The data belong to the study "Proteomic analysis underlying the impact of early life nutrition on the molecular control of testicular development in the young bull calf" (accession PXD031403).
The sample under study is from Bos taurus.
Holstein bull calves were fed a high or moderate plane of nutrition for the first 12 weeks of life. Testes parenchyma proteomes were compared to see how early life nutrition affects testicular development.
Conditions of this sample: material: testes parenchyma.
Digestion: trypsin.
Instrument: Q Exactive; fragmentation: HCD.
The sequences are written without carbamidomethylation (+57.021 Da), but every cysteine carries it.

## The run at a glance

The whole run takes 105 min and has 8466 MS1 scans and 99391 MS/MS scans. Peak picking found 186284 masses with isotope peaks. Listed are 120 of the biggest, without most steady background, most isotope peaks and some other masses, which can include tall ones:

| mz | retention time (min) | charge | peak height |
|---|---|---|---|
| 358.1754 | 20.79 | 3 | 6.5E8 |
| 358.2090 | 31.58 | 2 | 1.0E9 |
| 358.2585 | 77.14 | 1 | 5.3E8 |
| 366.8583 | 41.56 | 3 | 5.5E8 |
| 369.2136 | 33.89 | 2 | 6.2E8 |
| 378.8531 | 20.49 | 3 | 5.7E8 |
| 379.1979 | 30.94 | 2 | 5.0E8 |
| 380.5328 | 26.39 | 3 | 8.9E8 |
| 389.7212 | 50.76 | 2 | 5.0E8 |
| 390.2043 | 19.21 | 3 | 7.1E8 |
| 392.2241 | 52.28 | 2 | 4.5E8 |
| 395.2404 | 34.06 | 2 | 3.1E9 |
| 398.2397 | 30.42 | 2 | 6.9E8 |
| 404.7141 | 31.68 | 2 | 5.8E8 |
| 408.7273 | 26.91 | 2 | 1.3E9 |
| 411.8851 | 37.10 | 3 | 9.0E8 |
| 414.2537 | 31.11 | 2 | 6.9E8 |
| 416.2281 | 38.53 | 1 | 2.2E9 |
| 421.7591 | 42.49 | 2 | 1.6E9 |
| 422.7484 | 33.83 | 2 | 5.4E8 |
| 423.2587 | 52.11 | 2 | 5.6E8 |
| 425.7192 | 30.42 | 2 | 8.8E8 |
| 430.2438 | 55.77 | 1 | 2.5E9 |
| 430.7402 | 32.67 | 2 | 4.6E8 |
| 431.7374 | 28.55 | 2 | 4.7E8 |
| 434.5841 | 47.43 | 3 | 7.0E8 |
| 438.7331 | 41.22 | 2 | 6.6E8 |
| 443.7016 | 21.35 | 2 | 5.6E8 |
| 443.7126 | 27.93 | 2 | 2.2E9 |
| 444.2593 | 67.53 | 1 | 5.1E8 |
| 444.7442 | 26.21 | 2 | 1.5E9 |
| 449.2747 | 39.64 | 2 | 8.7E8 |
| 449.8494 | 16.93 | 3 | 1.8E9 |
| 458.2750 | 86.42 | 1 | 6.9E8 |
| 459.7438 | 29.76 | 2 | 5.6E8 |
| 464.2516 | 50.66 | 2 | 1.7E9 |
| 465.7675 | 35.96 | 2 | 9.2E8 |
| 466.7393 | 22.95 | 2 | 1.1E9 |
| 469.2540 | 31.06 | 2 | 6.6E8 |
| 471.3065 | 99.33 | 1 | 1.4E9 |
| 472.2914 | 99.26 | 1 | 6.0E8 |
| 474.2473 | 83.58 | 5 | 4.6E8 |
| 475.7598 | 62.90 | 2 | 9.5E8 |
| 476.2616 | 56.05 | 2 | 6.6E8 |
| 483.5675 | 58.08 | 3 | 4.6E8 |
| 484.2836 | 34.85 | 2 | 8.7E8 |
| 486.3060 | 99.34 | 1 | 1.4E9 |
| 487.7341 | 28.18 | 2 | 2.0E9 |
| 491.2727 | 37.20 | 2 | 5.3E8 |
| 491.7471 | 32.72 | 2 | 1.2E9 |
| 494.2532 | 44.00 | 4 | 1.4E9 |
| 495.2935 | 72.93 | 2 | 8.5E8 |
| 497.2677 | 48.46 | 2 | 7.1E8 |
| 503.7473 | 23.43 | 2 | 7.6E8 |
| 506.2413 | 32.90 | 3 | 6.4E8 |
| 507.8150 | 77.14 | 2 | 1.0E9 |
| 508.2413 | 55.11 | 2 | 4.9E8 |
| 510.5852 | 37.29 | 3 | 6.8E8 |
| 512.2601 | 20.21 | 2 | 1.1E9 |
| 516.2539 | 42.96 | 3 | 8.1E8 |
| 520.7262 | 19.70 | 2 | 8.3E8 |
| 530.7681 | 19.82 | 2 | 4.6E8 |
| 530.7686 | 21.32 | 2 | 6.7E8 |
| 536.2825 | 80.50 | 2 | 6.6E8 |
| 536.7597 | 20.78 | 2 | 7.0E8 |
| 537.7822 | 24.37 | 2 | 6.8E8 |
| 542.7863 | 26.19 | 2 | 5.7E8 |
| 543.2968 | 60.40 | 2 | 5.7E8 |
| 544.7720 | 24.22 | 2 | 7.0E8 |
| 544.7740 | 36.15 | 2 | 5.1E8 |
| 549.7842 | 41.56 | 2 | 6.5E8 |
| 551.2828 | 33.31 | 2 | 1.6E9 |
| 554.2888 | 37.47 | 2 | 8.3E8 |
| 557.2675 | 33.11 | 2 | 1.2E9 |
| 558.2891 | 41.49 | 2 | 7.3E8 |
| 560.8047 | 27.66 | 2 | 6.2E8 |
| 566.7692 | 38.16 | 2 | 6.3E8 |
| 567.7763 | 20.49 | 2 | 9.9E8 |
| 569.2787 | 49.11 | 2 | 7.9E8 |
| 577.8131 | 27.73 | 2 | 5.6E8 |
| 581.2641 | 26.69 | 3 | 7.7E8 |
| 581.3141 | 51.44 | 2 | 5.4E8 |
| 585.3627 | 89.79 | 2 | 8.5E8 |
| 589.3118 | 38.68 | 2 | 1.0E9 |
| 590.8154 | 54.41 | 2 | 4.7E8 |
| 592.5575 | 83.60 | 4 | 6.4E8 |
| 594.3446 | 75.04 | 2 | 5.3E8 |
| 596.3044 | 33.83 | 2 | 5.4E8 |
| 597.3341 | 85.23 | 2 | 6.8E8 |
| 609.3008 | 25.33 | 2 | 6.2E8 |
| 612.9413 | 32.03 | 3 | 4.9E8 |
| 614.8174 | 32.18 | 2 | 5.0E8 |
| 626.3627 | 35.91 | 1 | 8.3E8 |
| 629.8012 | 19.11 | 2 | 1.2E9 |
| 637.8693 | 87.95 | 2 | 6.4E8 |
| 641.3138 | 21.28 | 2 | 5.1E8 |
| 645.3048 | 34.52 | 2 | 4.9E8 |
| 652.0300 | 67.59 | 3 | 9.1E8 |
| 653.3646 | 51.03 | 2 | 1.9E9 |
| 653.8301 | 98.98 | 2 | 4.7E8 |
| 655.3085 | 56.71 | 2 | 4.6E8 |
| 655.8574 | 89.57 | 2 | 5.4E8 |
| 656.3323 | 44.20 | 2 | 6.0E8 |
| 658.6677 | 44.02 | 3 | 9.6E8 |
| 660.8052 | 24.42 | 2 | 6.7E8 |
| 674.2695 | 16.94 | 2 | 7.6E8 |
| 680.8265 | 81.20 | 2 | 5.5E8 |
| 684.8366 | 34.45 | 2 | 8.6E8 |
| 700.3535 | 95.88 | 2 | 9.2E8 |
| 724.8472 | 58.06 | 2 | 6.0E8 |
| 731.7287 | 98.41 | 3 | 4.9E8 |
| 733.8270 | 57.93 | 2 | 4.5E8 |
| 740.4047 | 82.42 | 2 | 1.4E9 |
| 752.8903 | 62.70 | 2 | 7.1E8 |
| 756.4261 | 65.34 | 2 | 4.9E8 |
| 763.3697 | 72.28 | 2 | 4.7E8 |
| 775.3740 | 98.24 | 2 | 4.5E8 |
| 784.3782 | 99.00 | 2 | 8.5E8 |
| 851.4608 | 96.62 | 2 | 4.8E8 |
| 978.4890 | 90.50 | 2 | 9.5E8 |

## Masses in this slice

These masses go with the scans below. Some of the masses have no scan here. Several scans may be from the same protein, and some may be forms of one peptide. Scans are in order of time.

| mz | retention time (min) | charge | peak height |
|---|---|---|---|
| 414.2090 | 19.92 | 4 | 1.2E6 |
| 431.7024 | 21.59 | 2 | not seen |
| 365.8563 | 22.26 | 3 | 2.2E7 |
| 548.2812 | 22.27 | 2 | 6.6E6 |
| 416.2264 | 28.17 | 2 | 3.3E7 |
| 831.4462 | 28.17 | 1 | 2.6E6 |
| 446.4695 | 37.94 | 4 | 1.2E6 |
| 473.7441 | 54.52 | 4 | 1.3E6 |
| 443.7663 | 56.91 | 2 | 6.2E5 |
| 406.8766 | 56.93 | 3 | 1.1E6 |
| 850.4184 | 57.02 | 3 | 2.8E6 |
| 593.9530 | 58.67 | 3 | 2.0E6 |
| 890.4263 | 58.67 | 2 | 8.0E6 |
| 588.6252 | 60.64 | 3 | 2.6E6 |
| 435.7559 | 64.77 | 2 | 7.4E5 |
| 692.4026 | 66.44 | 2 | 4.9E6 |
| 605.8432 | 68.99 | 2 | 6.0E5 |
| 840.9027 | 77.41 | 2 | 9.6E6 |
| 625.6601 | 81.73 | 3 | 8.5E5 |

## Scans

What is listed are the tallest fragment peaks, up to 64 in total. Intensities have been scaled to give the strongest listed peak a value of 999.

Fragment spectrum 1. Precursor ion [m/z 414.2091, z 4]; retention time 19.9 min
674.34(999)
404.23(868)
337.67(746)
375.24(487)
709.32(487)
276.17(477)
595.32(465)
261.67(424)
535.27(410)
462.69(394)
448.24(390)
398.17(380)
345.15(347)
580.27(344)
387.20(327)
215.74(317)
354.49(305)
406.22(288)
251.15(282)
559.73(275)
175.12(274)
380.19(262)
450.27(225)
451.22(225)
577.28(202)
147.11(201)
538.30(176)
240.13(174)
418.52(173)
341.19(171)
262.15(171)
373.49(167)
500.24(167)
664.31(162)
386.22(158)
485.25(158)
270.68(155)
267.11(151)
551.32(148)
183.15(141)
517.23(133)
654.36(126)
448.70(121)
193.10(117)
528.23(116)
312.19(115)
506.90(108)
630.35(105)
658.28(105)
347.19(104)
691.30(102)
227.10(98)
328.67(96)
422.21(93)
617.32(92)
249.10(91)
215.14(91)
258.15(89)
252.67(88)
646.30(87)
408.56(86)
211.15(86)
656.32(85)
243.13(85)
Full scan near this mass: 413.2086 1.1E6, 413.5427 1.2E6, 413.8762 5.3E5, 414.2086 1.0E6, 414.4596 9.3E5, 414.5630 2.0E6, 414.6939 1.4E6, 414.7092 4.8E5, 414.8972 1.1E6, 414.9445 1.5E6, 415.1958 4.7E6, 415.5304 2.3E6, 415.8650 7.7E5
Fragment annotation:
147.11 → y1
341.19 → y3
654.36 → y6
485.25 → b4
243.13 → b4(2+)
ID: AREQQQQMAELHGK (90%)
Protein: Ribosome binding protein 1 (RRBP1, F1MDC1)

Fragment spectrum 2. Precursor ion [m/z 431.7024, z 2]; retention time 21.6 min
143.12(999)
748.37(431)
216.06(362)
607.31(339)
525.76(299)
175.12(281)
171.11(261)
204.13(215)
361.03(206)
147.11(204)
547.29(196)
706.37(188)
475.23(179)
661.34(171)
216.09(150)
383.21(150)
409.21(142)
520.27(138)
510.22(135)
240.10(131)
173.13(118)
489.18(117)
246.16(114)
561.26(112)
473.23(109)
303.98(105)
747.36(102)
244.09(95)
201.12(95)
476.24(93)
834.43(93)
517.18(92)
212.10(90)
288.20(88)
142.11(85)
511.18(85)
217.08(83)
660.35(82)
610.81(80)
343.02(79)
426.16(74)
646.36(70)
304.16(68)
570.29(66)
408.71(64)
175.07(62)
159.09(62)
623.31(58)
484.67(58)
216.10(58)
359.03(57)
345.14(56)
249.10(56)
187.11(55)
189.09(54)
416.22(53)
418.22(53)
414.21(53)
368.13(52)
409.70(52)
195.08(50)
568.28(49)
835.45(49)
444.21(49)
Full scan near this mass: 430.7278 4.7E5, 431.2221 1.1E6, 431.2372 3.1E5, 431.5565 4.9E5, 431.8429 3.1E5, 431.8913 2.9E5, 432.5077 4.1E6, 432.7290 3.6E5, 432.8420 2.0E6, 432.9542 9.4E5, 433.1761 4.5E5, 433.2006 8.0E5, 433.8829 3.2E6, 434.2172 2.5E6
Fragment annotation:
147.11 → y1
510.22 → y4
623.31 → y5
240.10 → b2
212.10 → a2
ID: [Gln->pyro-Glu]-QQLSEM[Oxidation]K (90%)
Protein: Ribosome binding protein 1 (RRBP1, F1MDC1)
Probably mixed in: AGLTDQVSHHAR (3+), giving y1 175.12, y2 246.16, y3 383.21, y4 520.27, y5 607.31, y6 706.37, y7 834.43

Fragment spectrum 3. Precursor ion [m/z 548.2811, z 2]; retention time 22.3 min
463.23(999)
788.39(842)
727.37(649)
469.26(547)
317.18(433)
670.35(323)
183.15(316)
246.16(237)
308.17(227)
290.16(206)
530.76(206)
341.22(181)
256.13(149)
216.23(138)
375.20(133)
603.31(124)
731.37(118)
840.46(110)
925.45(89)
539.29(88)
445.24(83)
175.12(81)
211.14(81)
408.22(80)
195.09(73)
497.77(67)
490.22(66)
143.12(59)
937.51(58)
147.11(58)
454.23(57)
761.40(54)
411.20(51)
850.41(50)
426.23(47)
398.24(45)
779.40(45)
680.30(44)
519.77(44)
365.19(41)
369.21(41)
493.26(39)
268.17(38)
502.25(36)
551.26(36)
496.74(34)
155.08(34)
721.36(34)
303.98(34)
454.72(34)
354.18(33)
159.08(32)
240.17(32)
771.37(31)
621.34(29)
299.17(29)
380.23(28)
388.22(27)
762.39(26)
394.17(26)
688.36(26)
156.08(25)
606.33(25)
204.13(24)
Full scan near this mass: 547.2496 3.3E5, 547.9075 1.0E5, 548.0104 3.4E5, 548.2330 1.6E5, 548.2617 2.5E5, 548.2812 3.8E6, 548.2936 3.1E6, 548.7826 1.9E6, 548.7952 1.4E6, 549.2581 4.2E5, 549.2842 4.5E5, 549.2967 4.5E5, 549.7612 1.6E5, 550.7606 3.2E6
Fragment annotation:
175.12 → y1
246.16 → y2
375.20 → y3
490.22 → y4
603.31 → y5
731.37 → y6
788.39 → y7
925.45 → y8
463.23 → y8(2+)
519.77 → y9(2+)
308.17 → b3
365.19 → b4
493.26 → b5
606.33 → b6
721.36 → b7
850.41 → b8
771.37 → y7-NH3
454.23 → y8-H2O(2+)
454.72 → y8-NH3(2+)
290.16 → b3-H2O
143.12 → a2
195.09 → internal HG
299.17 → internal GQL
ID: GLHGQLDEAR (99%)
Protein: Ribosome binding protein 1 (RRBP1, F1MDC1)

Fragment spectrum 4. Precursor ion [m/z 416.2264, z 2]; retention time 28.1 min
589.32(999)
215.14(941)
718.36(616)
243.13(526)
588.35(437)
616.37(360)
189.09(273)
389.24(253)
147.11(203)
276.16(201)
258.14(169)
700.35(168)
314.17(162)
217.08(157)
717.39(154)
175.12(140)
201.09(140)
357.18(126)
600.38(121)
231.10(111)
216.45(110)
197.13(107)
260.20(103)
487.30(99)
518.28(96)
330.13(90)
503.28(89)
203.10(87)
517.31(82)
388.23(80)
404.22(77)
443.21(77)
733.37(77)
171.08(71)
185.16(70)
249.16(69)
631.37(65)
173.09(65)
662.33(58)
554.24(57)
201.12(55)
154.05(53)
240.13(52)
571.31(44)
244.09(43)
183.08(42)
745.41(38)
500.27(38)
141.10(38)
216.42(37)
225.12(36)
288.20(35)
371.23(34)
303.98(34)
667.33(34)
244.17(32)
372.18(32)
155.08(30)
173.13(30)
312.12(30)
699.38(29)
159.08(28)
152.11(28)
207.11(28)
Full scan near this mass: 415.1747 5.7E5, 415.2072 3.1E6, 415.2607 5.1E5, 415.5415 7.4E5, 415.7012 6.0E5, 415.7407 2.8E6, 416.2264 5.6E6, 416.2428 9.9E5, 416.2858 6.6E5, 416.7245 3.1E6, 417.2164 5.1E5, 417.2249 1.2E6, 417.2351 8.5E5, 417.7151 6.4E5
Fragment annotation:
147.11 → y1
276.16 → y2
389.24 → y3
518.28 → y4
589.32 → y5
718.36 → y6
243.13 → b2
314.17 → b3
443.21 → b4
258.14 → y2-H2O
371.23 → y3-H2O
500.27 → y4-H2O
571.31 → y5-H2O
700.35 → y6-H2O
225.12 → b2-H2O
667.33 → b6-H2O
215.14 → a2
173.09 → internal EA-CO
183.08 → internal EA-H2O
201.09 → internal EA
312.12 → internal EAE-H2O
330.13 → internal EAE
372.18 → internal ELE
ID: LEAELEK (90%); IEAELEK (10%)
I/L variants: identical fragment masses.
Protein: Ribosome binding protein 1 (RRBP1, F1MDC1) (or a close relative)

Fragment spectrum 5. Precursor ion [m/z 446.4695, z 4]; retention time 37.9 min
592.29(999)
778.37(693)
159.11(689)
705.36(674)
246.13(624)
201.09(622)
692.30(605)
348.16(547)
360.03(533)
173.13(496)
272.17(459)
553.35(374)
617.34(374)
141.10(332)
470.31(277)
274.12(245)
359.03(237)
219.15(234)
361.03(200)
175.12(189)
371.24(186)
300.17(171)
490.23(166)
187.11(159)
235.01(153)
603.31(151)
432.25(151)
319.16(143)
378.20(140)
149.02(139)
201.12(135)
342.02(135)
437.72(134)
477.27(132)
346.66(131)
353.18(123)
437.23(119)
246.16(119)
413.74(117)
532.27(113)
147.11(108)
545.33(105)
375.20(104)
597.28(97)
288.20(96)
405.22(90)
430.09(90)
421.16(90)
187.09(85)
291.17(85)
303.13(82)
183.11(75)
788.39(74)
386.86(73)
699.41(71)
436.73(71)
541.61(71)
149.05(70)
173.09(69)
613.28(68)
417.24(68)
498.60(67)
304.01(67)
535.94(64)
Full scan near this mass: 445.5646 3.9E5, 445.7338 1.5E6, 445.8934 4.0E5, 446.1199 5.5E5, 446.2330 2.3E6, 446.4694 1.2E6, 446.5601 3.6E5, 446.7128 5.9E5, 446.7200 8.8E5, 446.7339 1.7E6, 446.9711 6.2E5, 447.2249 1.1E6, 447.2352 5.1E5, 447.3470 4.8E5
Relative to scan 3, this peptide measures about 687.30 Da heavier. The peaks in common include that scan's y1, y2, y3, y4, y5 and y7.
Fragment annotation:
175.12 → y1
246.16 → y2
375.20 → y3
490.23 → y4
603.31 → y5
788.39 → y7
498.60 → y13(3+)
541.61 → y14(3+)
ID: CEELRGLHGQLDEAR (90%)
Protein: Ribosome binding protein 1 (RRBP1, F1MDC1)

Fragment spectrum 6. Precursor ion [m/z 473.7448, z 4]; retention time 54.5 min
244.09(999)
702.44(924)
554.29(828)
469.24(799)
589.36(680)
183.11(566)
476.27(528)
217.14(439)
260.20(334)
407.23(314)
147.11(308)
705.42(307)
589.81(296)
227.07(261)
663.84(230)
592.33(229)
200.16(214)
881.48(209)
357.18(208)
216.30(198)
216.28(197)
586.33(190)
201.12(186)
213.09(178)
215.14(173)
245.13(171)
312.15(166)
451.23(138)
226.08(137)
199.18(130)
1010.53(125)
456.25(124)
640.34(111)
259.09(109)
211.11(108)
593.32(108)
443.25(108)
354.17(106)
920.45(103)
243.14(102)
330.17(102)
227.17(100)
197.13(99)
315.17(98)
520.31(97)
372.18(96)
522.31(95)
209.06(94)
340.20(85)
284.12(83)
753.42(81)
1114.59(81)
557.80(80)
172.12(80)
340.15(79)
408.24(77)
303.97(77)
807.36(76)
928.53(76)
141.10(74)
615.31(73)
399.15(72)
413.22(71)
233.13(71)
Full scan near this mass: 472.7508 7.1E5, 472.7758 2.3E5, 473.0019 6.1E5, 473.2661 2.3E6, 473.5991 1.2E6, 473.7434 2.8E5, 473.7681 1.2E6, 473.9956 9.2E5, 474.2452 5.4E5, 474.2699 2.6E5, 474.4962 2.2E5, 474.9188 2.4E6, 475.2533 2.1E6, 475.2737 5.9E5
Fragment annotation:
147.11 → y1
407.23 → y3
520.31 → y4
928.53 → y8
1114.59 → y10
557.80 → y10(2+)
615.31 → y11(2+)
663.84 → y12(2+)
315.17 → b3
469.24 → b5
640.34 → y5-NH3
753.42 → y6-NH3
456.25 → y8-NH3(2+)
451.23 → b5-H2O
ID: KGEPGPPDAN[Deamidated]GTLHLPYK (95%)
Protein: Ribosome binding protein 1 (RRBP1, F1MDC1)

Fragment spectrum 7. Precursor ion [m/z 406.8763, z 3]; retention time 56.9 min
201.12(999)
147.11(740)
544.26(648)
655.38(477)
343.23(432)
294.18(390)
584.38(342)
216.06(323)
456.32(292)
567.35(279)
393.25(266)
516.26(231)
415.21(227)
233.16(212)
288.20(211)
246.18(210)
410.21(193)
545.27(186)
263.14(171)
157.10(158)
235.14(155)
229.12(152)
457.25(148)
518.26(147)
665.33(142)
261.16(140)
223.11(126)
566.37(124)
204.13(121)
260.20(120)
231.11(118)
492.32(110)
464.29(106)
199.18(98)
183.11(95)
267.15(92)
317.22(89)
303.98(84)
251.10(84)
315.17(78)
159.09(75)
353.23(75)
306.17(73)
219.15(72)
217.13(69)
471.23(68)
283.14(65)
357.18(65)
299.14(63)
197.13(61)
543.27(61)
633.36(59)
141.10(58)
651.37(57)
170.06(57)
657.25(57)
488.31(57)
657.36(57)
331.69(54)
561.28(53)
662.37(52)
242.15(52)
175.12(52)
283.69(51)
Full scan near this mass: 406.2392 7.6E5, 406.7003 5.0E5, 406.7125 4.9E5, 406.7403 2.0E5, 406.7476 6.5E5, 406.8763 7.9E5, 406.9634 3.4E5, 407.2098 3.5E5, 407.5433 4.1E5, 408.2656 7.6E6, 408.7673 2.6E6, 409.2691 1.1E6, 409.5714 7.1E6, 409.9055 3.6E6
Fragment annotation: -
ID: no peptide assigned

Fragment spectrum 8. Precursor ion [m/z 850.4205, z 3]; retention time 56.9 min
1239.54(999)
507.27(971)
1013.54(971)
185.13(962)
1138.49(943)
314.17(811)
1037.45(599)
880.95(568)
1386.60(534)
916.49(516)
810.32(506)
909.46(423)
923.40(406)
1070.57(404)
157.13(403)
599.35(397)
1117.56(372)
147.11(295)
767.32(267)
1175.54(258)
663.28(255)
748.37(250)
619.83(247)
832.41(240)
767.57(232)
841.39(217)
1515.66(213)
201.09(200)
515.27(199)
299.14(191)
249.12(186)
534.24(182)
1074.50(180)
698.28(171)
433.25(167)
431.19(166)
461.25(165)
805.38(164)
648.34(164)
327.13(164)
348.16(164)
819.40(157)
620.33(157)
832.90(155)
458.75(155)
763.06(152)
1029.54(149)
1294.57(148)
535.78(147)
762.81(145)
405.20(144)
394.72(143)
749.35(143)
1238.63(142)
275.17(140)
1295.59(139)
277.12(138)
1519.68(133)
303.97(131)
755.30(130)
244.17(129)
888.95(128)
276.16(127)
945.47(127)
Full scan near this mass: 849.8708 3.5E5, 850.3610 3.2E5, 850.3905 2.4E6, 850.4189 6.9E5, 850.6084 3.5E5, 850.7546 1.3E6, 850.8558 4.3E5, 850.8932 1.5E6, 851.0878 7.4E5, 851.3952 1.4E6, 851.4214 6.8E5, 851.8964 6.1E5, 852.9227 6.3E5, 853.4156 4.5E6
Fragment annotation: -
ID: unknown

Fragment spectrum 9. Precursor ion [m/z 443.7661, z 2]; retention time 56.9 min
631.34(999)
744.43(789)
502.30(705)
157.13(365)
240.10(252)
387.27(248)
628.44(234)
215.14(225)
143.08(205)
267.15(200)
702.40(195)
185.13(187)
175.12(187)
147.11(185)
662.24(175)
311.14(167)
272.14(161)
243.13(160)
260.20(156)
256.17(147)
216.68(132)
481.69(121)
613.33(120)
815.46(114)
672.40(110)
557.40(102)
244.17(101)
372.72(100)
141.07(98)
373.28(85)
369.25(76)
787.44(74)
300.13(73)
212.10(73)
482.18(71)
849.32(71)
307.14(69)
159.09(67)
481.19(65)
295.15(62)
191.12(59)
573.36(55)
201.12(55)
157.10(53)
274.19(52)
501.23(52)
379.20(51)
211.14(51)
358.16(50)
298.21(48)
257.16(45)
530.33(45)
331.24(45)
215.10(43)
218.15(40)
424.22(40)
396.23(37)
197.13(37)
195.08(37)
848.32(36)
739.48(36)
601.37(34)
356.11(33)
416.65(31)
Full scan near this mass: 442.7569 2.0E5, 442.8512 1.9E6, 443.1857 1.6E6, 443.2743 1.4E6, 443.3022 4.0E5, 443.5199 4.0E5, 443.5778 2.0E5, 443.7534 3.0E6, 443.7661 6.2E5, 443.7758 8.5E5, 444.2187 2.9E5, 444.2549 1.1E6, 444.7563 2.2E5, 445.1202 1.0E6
Fragment annotation:
147.11 → y1
218.15 → y2
331.24 → y3
573.36 → y5
702.40 → y6
185.13 → b2
201.12 → y2-NH3
157.13 → a2
ID: AIEIELAK (80%); AIELEAIK (10%)
More than one peptide fits the precursor and some of the fragments.
Protein: Dystonin (DST, A0AAA9SCC2), if the peptide is right

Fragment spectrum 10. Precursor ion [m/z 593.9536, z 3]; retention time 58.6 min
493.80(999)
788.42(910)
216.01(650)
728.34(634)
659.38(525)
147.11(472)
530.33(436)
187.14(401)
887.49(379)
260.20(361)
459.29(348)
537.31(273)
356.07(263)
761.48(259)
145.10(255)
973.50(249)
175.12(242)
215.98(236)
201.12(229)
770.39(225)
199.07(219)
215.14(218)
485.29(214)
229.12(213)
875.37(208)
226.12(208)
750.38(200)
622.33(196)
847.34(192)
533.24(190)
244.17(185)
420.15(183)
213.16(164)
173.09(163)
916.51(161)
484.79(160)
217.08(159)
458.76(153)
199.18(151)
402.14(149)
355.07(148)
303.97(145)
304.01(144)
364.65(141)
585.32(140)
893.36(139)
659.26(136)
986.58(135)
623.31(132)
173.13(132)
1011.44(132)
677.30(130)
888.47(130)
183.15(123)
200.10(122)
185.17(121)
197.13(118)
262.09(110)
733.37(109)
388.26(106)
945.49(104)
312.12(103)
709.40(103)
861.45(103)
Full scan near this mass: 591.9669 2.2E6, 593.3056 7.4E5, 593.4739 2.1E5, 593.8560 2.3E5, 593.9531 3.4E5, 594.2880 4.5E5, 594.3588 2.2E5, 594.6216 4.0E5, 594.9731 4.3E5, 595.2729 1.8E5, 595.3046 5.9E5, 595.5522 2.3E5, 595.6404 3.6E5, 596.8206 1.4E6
Fragment annotation:
147.11 → y1
260.20 → y2
388.26 → y3
459.29 → y4
530.33 → y5
659.38 → y6
788.42 → y7
887.49 → y8
262.09 → b2
420.15 → b4
533.24 → b5
677.30 → b7
893.36 → b9
770.39 → y7-H2O
402.14 → b4-H2O
875.37 → b9-H2O
ID: CTSALGSSEVEEAAQLK (99%)
Protein: Ribosome binding protein 1 (RRBP1, F1MDC1)

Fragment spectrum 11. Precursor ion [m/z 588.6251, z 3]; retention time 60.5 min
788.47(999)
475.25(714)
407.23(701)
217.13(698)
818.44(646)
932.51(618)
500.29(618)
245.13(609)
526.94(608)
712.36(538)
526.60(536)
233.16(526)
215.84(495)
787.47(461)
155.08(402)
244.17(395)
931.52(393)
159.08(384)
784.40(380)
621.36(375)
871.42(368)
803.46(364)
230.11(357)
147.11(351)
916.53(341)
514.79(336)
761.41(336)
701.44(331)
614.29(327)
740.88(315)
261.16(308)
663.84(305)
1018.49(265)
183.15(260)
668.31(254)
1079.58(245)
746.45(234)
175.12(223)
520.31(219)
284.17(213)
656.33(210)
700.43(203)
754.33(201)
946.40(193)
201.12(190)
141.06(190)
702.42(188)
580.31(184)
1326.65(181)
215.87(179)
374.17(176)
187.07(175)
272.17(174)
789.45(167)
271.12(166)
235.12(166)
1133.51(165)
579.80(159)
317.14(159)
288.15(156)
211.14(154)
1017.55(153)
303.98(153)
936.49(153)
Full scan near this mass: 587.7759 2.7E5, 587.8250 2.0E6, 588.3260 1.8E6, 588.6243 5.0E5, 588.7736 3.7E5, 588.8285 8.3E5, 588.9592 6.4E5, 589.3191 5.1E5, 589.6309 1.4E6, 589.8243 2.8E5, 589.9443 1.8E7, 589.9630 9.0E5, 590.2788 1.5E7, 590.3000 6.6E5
Compared with scan 6, this peptide measures about 128.10 Da lighter. Shared peaks include scan 6's y1, y3, y4 and y12(2+). Shifted by that mass: that scan's b3 to 187.07 (b2 here).
Fragment annotation:
147.11 → y1
407.23 → y3
520.31 → y4
663.84 → y12(2+)
712.36 → y13(2+)
740.88 → y14(2+)
526.60 → y15(3+)
187.07 → b2
159.08 → a2
526.94 → y15(3+) iso1
ID: GEPGPPDAN[Deamidated]GTLHLPYK (70%); other (30%)
Protein: Ribosome binding protein 1 (RRBP1, F1MDC1), if the peptide is right

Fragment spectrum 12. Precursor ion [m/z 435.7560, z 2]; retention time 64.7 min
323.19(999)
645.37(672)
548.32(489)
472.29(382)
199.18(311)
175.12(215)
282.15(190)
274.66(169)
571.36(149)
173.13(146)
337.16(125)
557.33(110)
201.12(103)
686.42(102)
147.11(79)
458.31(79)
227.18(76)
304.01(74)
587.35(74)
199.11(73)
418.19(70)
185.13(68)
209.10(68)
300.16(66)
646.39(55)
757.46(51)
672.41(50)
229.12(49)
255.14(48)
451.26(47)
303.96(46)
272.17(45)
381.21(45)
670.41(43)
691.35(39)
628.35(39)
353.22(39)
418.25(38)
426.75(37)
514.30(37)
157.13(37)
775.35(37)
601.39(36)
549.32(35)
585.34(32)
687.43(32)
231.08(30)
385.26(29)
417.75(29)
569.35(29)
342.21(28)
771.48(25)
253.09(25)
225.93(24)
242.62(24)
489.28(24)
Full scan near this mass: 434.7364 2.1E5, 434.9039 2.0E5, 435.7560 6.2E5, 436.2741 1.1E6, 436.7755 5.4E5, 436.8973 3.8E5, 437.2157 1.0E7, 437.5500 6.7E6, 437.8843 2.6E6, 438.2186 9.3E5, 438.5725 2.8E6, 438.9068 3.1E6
Fragment annotation:
175.12 → y1
272.17 → y2
385.26 → y3
472.29 → y4
571.36 → y5
185.13 → b2
300.16 → b3
255.14 → y2-NH3
282.15 → b3-H2O
381.21 → b4-H2O
157.13 → a2
426.75 → prec-H2O(2+)
ID: LADVSLPR (99%)
Protein: Dystonin (DST, A0AAA9SCC2)

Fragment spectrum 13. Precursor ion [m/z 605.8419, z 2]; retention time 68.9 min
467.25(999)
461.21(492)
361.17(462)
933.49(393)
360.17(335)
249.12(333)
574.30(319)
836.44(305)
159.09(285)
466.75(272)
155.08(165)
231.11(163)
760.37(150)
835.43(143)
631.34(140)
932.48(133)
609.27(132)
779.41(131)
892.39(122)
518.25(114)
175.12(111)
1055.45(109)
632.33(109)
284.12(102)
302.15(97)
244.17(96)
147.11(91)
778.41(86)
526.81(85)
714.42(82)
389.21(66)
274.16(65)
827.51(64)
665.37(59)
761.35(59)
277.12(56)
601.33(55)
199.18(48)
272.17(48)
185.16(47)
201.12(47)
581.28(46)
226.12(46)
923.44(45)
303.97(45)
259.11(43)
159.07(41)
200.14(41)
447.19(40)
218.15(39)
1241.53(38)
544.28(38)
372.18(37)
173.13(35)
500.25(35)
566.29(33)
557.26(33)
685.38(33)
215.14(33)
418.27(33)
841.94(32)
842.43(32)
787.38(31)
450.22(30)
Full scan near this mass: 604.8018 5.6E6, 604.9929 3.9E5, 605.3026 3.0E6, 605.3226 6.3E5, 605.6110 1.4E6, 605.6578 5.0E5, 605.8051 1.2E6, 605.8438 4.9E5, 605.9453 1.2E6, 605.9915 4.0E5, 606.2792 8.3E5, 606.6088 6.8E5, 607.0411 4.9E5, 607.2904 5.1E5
Fragment annotation:
175.12 → y1
272.17 → y2
601.33 → y5
714.42 → y6
827.51 → y7
526.81 → y9(2+)
ID: TGPQLLELSPR (90%)
Protein: Dystonin (DST, A0AAA9SCC2)
Probably mixed in: EFPGFLENQK (2+), giving y1 147.11, b2 277.12, y3 389.21, y5 631.34, y6 778.41, y7 835.43, y8 932.48

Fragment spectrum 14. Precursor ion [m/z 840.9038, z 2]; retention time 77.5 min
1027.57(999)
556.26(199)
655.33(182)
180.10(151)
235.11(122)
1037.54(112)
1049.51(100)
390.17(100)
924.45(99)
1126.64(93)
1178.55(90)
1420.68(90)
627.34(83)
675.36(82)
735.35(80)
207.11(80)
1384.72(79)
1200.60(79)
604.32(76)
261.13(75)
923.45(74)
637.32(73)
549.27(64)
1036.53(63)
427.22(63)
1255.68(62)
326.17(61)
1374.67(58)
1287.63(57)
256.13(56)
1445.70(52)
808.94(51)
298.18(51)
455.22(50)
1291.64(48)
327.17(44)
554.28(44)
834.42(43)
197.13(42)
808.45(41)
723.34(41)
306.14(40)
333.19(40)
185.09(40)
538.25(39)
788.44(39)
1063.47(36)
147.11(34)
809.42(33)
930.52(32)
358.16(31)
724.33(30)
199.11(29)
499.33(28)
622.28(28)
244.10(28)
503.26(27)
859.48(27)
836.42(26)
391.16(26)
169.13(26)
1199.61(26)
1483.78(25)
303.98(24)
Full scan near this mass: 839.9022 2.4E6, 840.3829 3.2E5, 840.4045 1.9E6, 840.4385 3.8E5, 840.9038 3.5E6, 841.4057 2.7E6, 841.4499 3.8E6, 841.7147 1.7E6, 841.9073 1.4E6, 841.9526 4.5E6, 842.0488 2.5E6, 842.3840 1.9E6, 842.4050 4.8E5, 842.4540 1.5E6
Fragment annotation:
147.11 → y1
549.27 → y4
735.35 → y5
834.42 → y6
1049.51 → y8
1178.55 → y9
1291.64 → y10
1420.68 → y11
261.13 → b2
390.17 → b3
503.26 → b4
637.32 → y10-H2O(2+)
197.13 → b2-CH4SO
326.17 → b3-CH4SO
ID: LM[Oxidation]ELESQVWCLEK (99%)
Protein: Ribosome binding protein 1 (RRBP1, F1MDC1)
Probably mixed in: TPVEEVPAAIAPFQGR (2+), giving b2 199.11, b3 298.18, b4 427.22, b5 556.26, y5 604.32, b6 655.33, y6 675.36, y7 788.44, y8 859.48, y9 930.52, y10 1027.57, y11 1126.64, y12 1255.68, y13 1384.72

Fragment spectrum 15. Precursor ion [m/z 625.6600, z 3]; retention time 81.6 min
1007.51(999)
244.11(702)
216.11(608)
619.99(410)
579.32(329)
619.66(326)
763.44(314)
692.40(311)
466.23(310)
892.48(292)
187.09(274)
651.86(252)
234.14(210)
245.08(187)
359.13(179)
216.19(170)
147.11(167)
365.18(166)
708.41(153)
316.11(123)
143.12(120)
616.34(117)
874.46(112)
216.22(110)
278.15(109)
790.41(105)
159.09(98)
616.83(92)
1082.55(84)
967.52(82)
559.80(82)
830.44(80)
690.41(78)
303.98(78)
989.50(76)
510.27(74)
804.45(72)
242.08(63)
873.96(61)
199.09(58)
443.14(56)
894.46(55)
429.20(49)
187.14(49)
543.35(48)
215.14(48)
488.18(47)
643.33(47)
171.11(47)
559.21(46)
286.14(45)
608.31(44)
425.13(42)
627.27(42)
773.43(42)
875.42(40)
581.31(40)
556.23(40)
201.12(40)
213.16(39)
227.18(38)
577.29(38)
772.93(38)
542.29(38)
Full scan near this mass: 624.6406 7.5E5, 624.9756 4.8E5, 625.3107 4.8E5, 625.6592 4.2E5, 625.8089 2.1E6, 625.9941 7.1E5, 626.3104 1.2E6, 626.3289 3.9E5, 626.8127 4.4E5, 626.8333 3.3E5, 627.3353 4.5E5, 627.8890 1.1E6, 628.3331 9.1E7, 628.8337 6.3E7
Fragment annotation:
147.11 → y1
278.15 → y2
510.27 → y8(2+)
559.80 → y9(2+)
616.34 → y10(2+)
651.86 → y11(2+)
708.41 → y12(2+)
772.93 → y13(2+)
830.44 → y14(2+)
873.96 → y15(2+)
443.14 → b4-NH3
556.23 → b5-NH3
627.27 → b6-NH3
790.41 → b14-H2O(2+)
619.66 → prec-H2O(3+)
619.99 → prec-NH3(3+)
429.20 → internal DELA
773.43 → y13(2+) iso1
874.46 → y15(2+) iso1
ID: QSDELALVRQQLSEMK (98%)
Protein: Ribosome binding protein 1 (RRBP1, F1MDC1)
Probably mixed in: GWDEALLTMSK (2+), giving y2 234.14, b2 244.11, b3 359.13, y3 365.18, y4 466.23, b4 488.18, b5 559.21, y5 579.32, y6 692.40, y7 763.44, y8 892.48, y9 1007.51

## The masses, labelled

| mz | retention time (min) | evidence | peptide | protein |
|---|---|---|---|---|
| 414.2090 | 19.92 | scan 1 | AREQQQQMAELHGK | RRBP1 |
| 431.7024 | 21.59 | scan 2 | [Gln->pyro-Glu]-QQLSEM[Oxidation]K | RRBP1 |
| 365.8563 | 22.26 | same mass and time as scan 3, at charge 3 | GLHGQLDEAR | RRBP1 |
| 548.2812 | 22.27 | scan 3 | GLHGQLDEAR | RRBP1 |
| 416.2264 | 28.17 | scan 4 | LEAELEK | RRBP1 (or a close relative) |
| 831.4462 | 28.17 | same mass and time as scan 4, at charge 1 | LEAELEK | RRBP1 (or a close relative) |
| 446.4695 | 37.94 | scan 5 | CEELRGLHGQLDEAR | RRBP1 |
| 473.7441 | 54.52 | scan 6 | KGEPGPPDAN[Deamidated]GTLHLPYK | RRBP1 |
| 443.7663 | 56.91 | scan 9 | AIEIELAK (uncertain) | DST, if the peptide is right |
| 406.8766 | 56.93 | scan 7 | unknown | - |
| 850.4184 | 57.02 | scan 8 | unknown | - |
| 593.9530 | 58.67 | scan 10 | CTSALGSSEVEEAAQLK | RRBP1 |
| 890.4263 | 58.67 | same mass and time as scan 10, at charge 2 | CTSALGSSEVEEAAQLK | RRBP1 |
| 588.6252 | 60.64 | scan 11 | GEPGPPDAN[Deamidated]GTLHLPYK (uncertain) | RRBP1, if the peptide is right |
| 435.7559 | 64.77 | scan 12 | LADVSLPR | DST |
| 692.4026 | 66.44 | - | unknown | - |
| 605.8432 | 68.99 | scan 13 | TGPQLLELSPR | DST |
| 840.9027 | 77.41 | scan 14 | LM[Oxidation]ELESQVWCLEK | RRBP1 |
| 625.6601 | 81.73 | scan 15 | QSDELALVRQQLSEMK | RRBP1 |

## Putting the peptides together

- Scans 1, 2, 3, 4, 5, 6, 10, 14 and 15: 9 peptides of Ribosome binding protein 1 (RRBP1, F1MDC1). These scans cover residues 786-803, 1060-1073, 1085-1099, 1138-1150, 1350-1356, 1396-1411 and 1476-1492 of its 1551 residues. 1 of the peptides could also come from a close relative. Scan 11 may belong here too.
- Scans 12 and 13: 2 peptides of Dystonin (DST, A0AAA9SCC2). These scans cover residues 2234-2241 and 6082-6092 of its 7665 residues. Scan 9 may belong here too.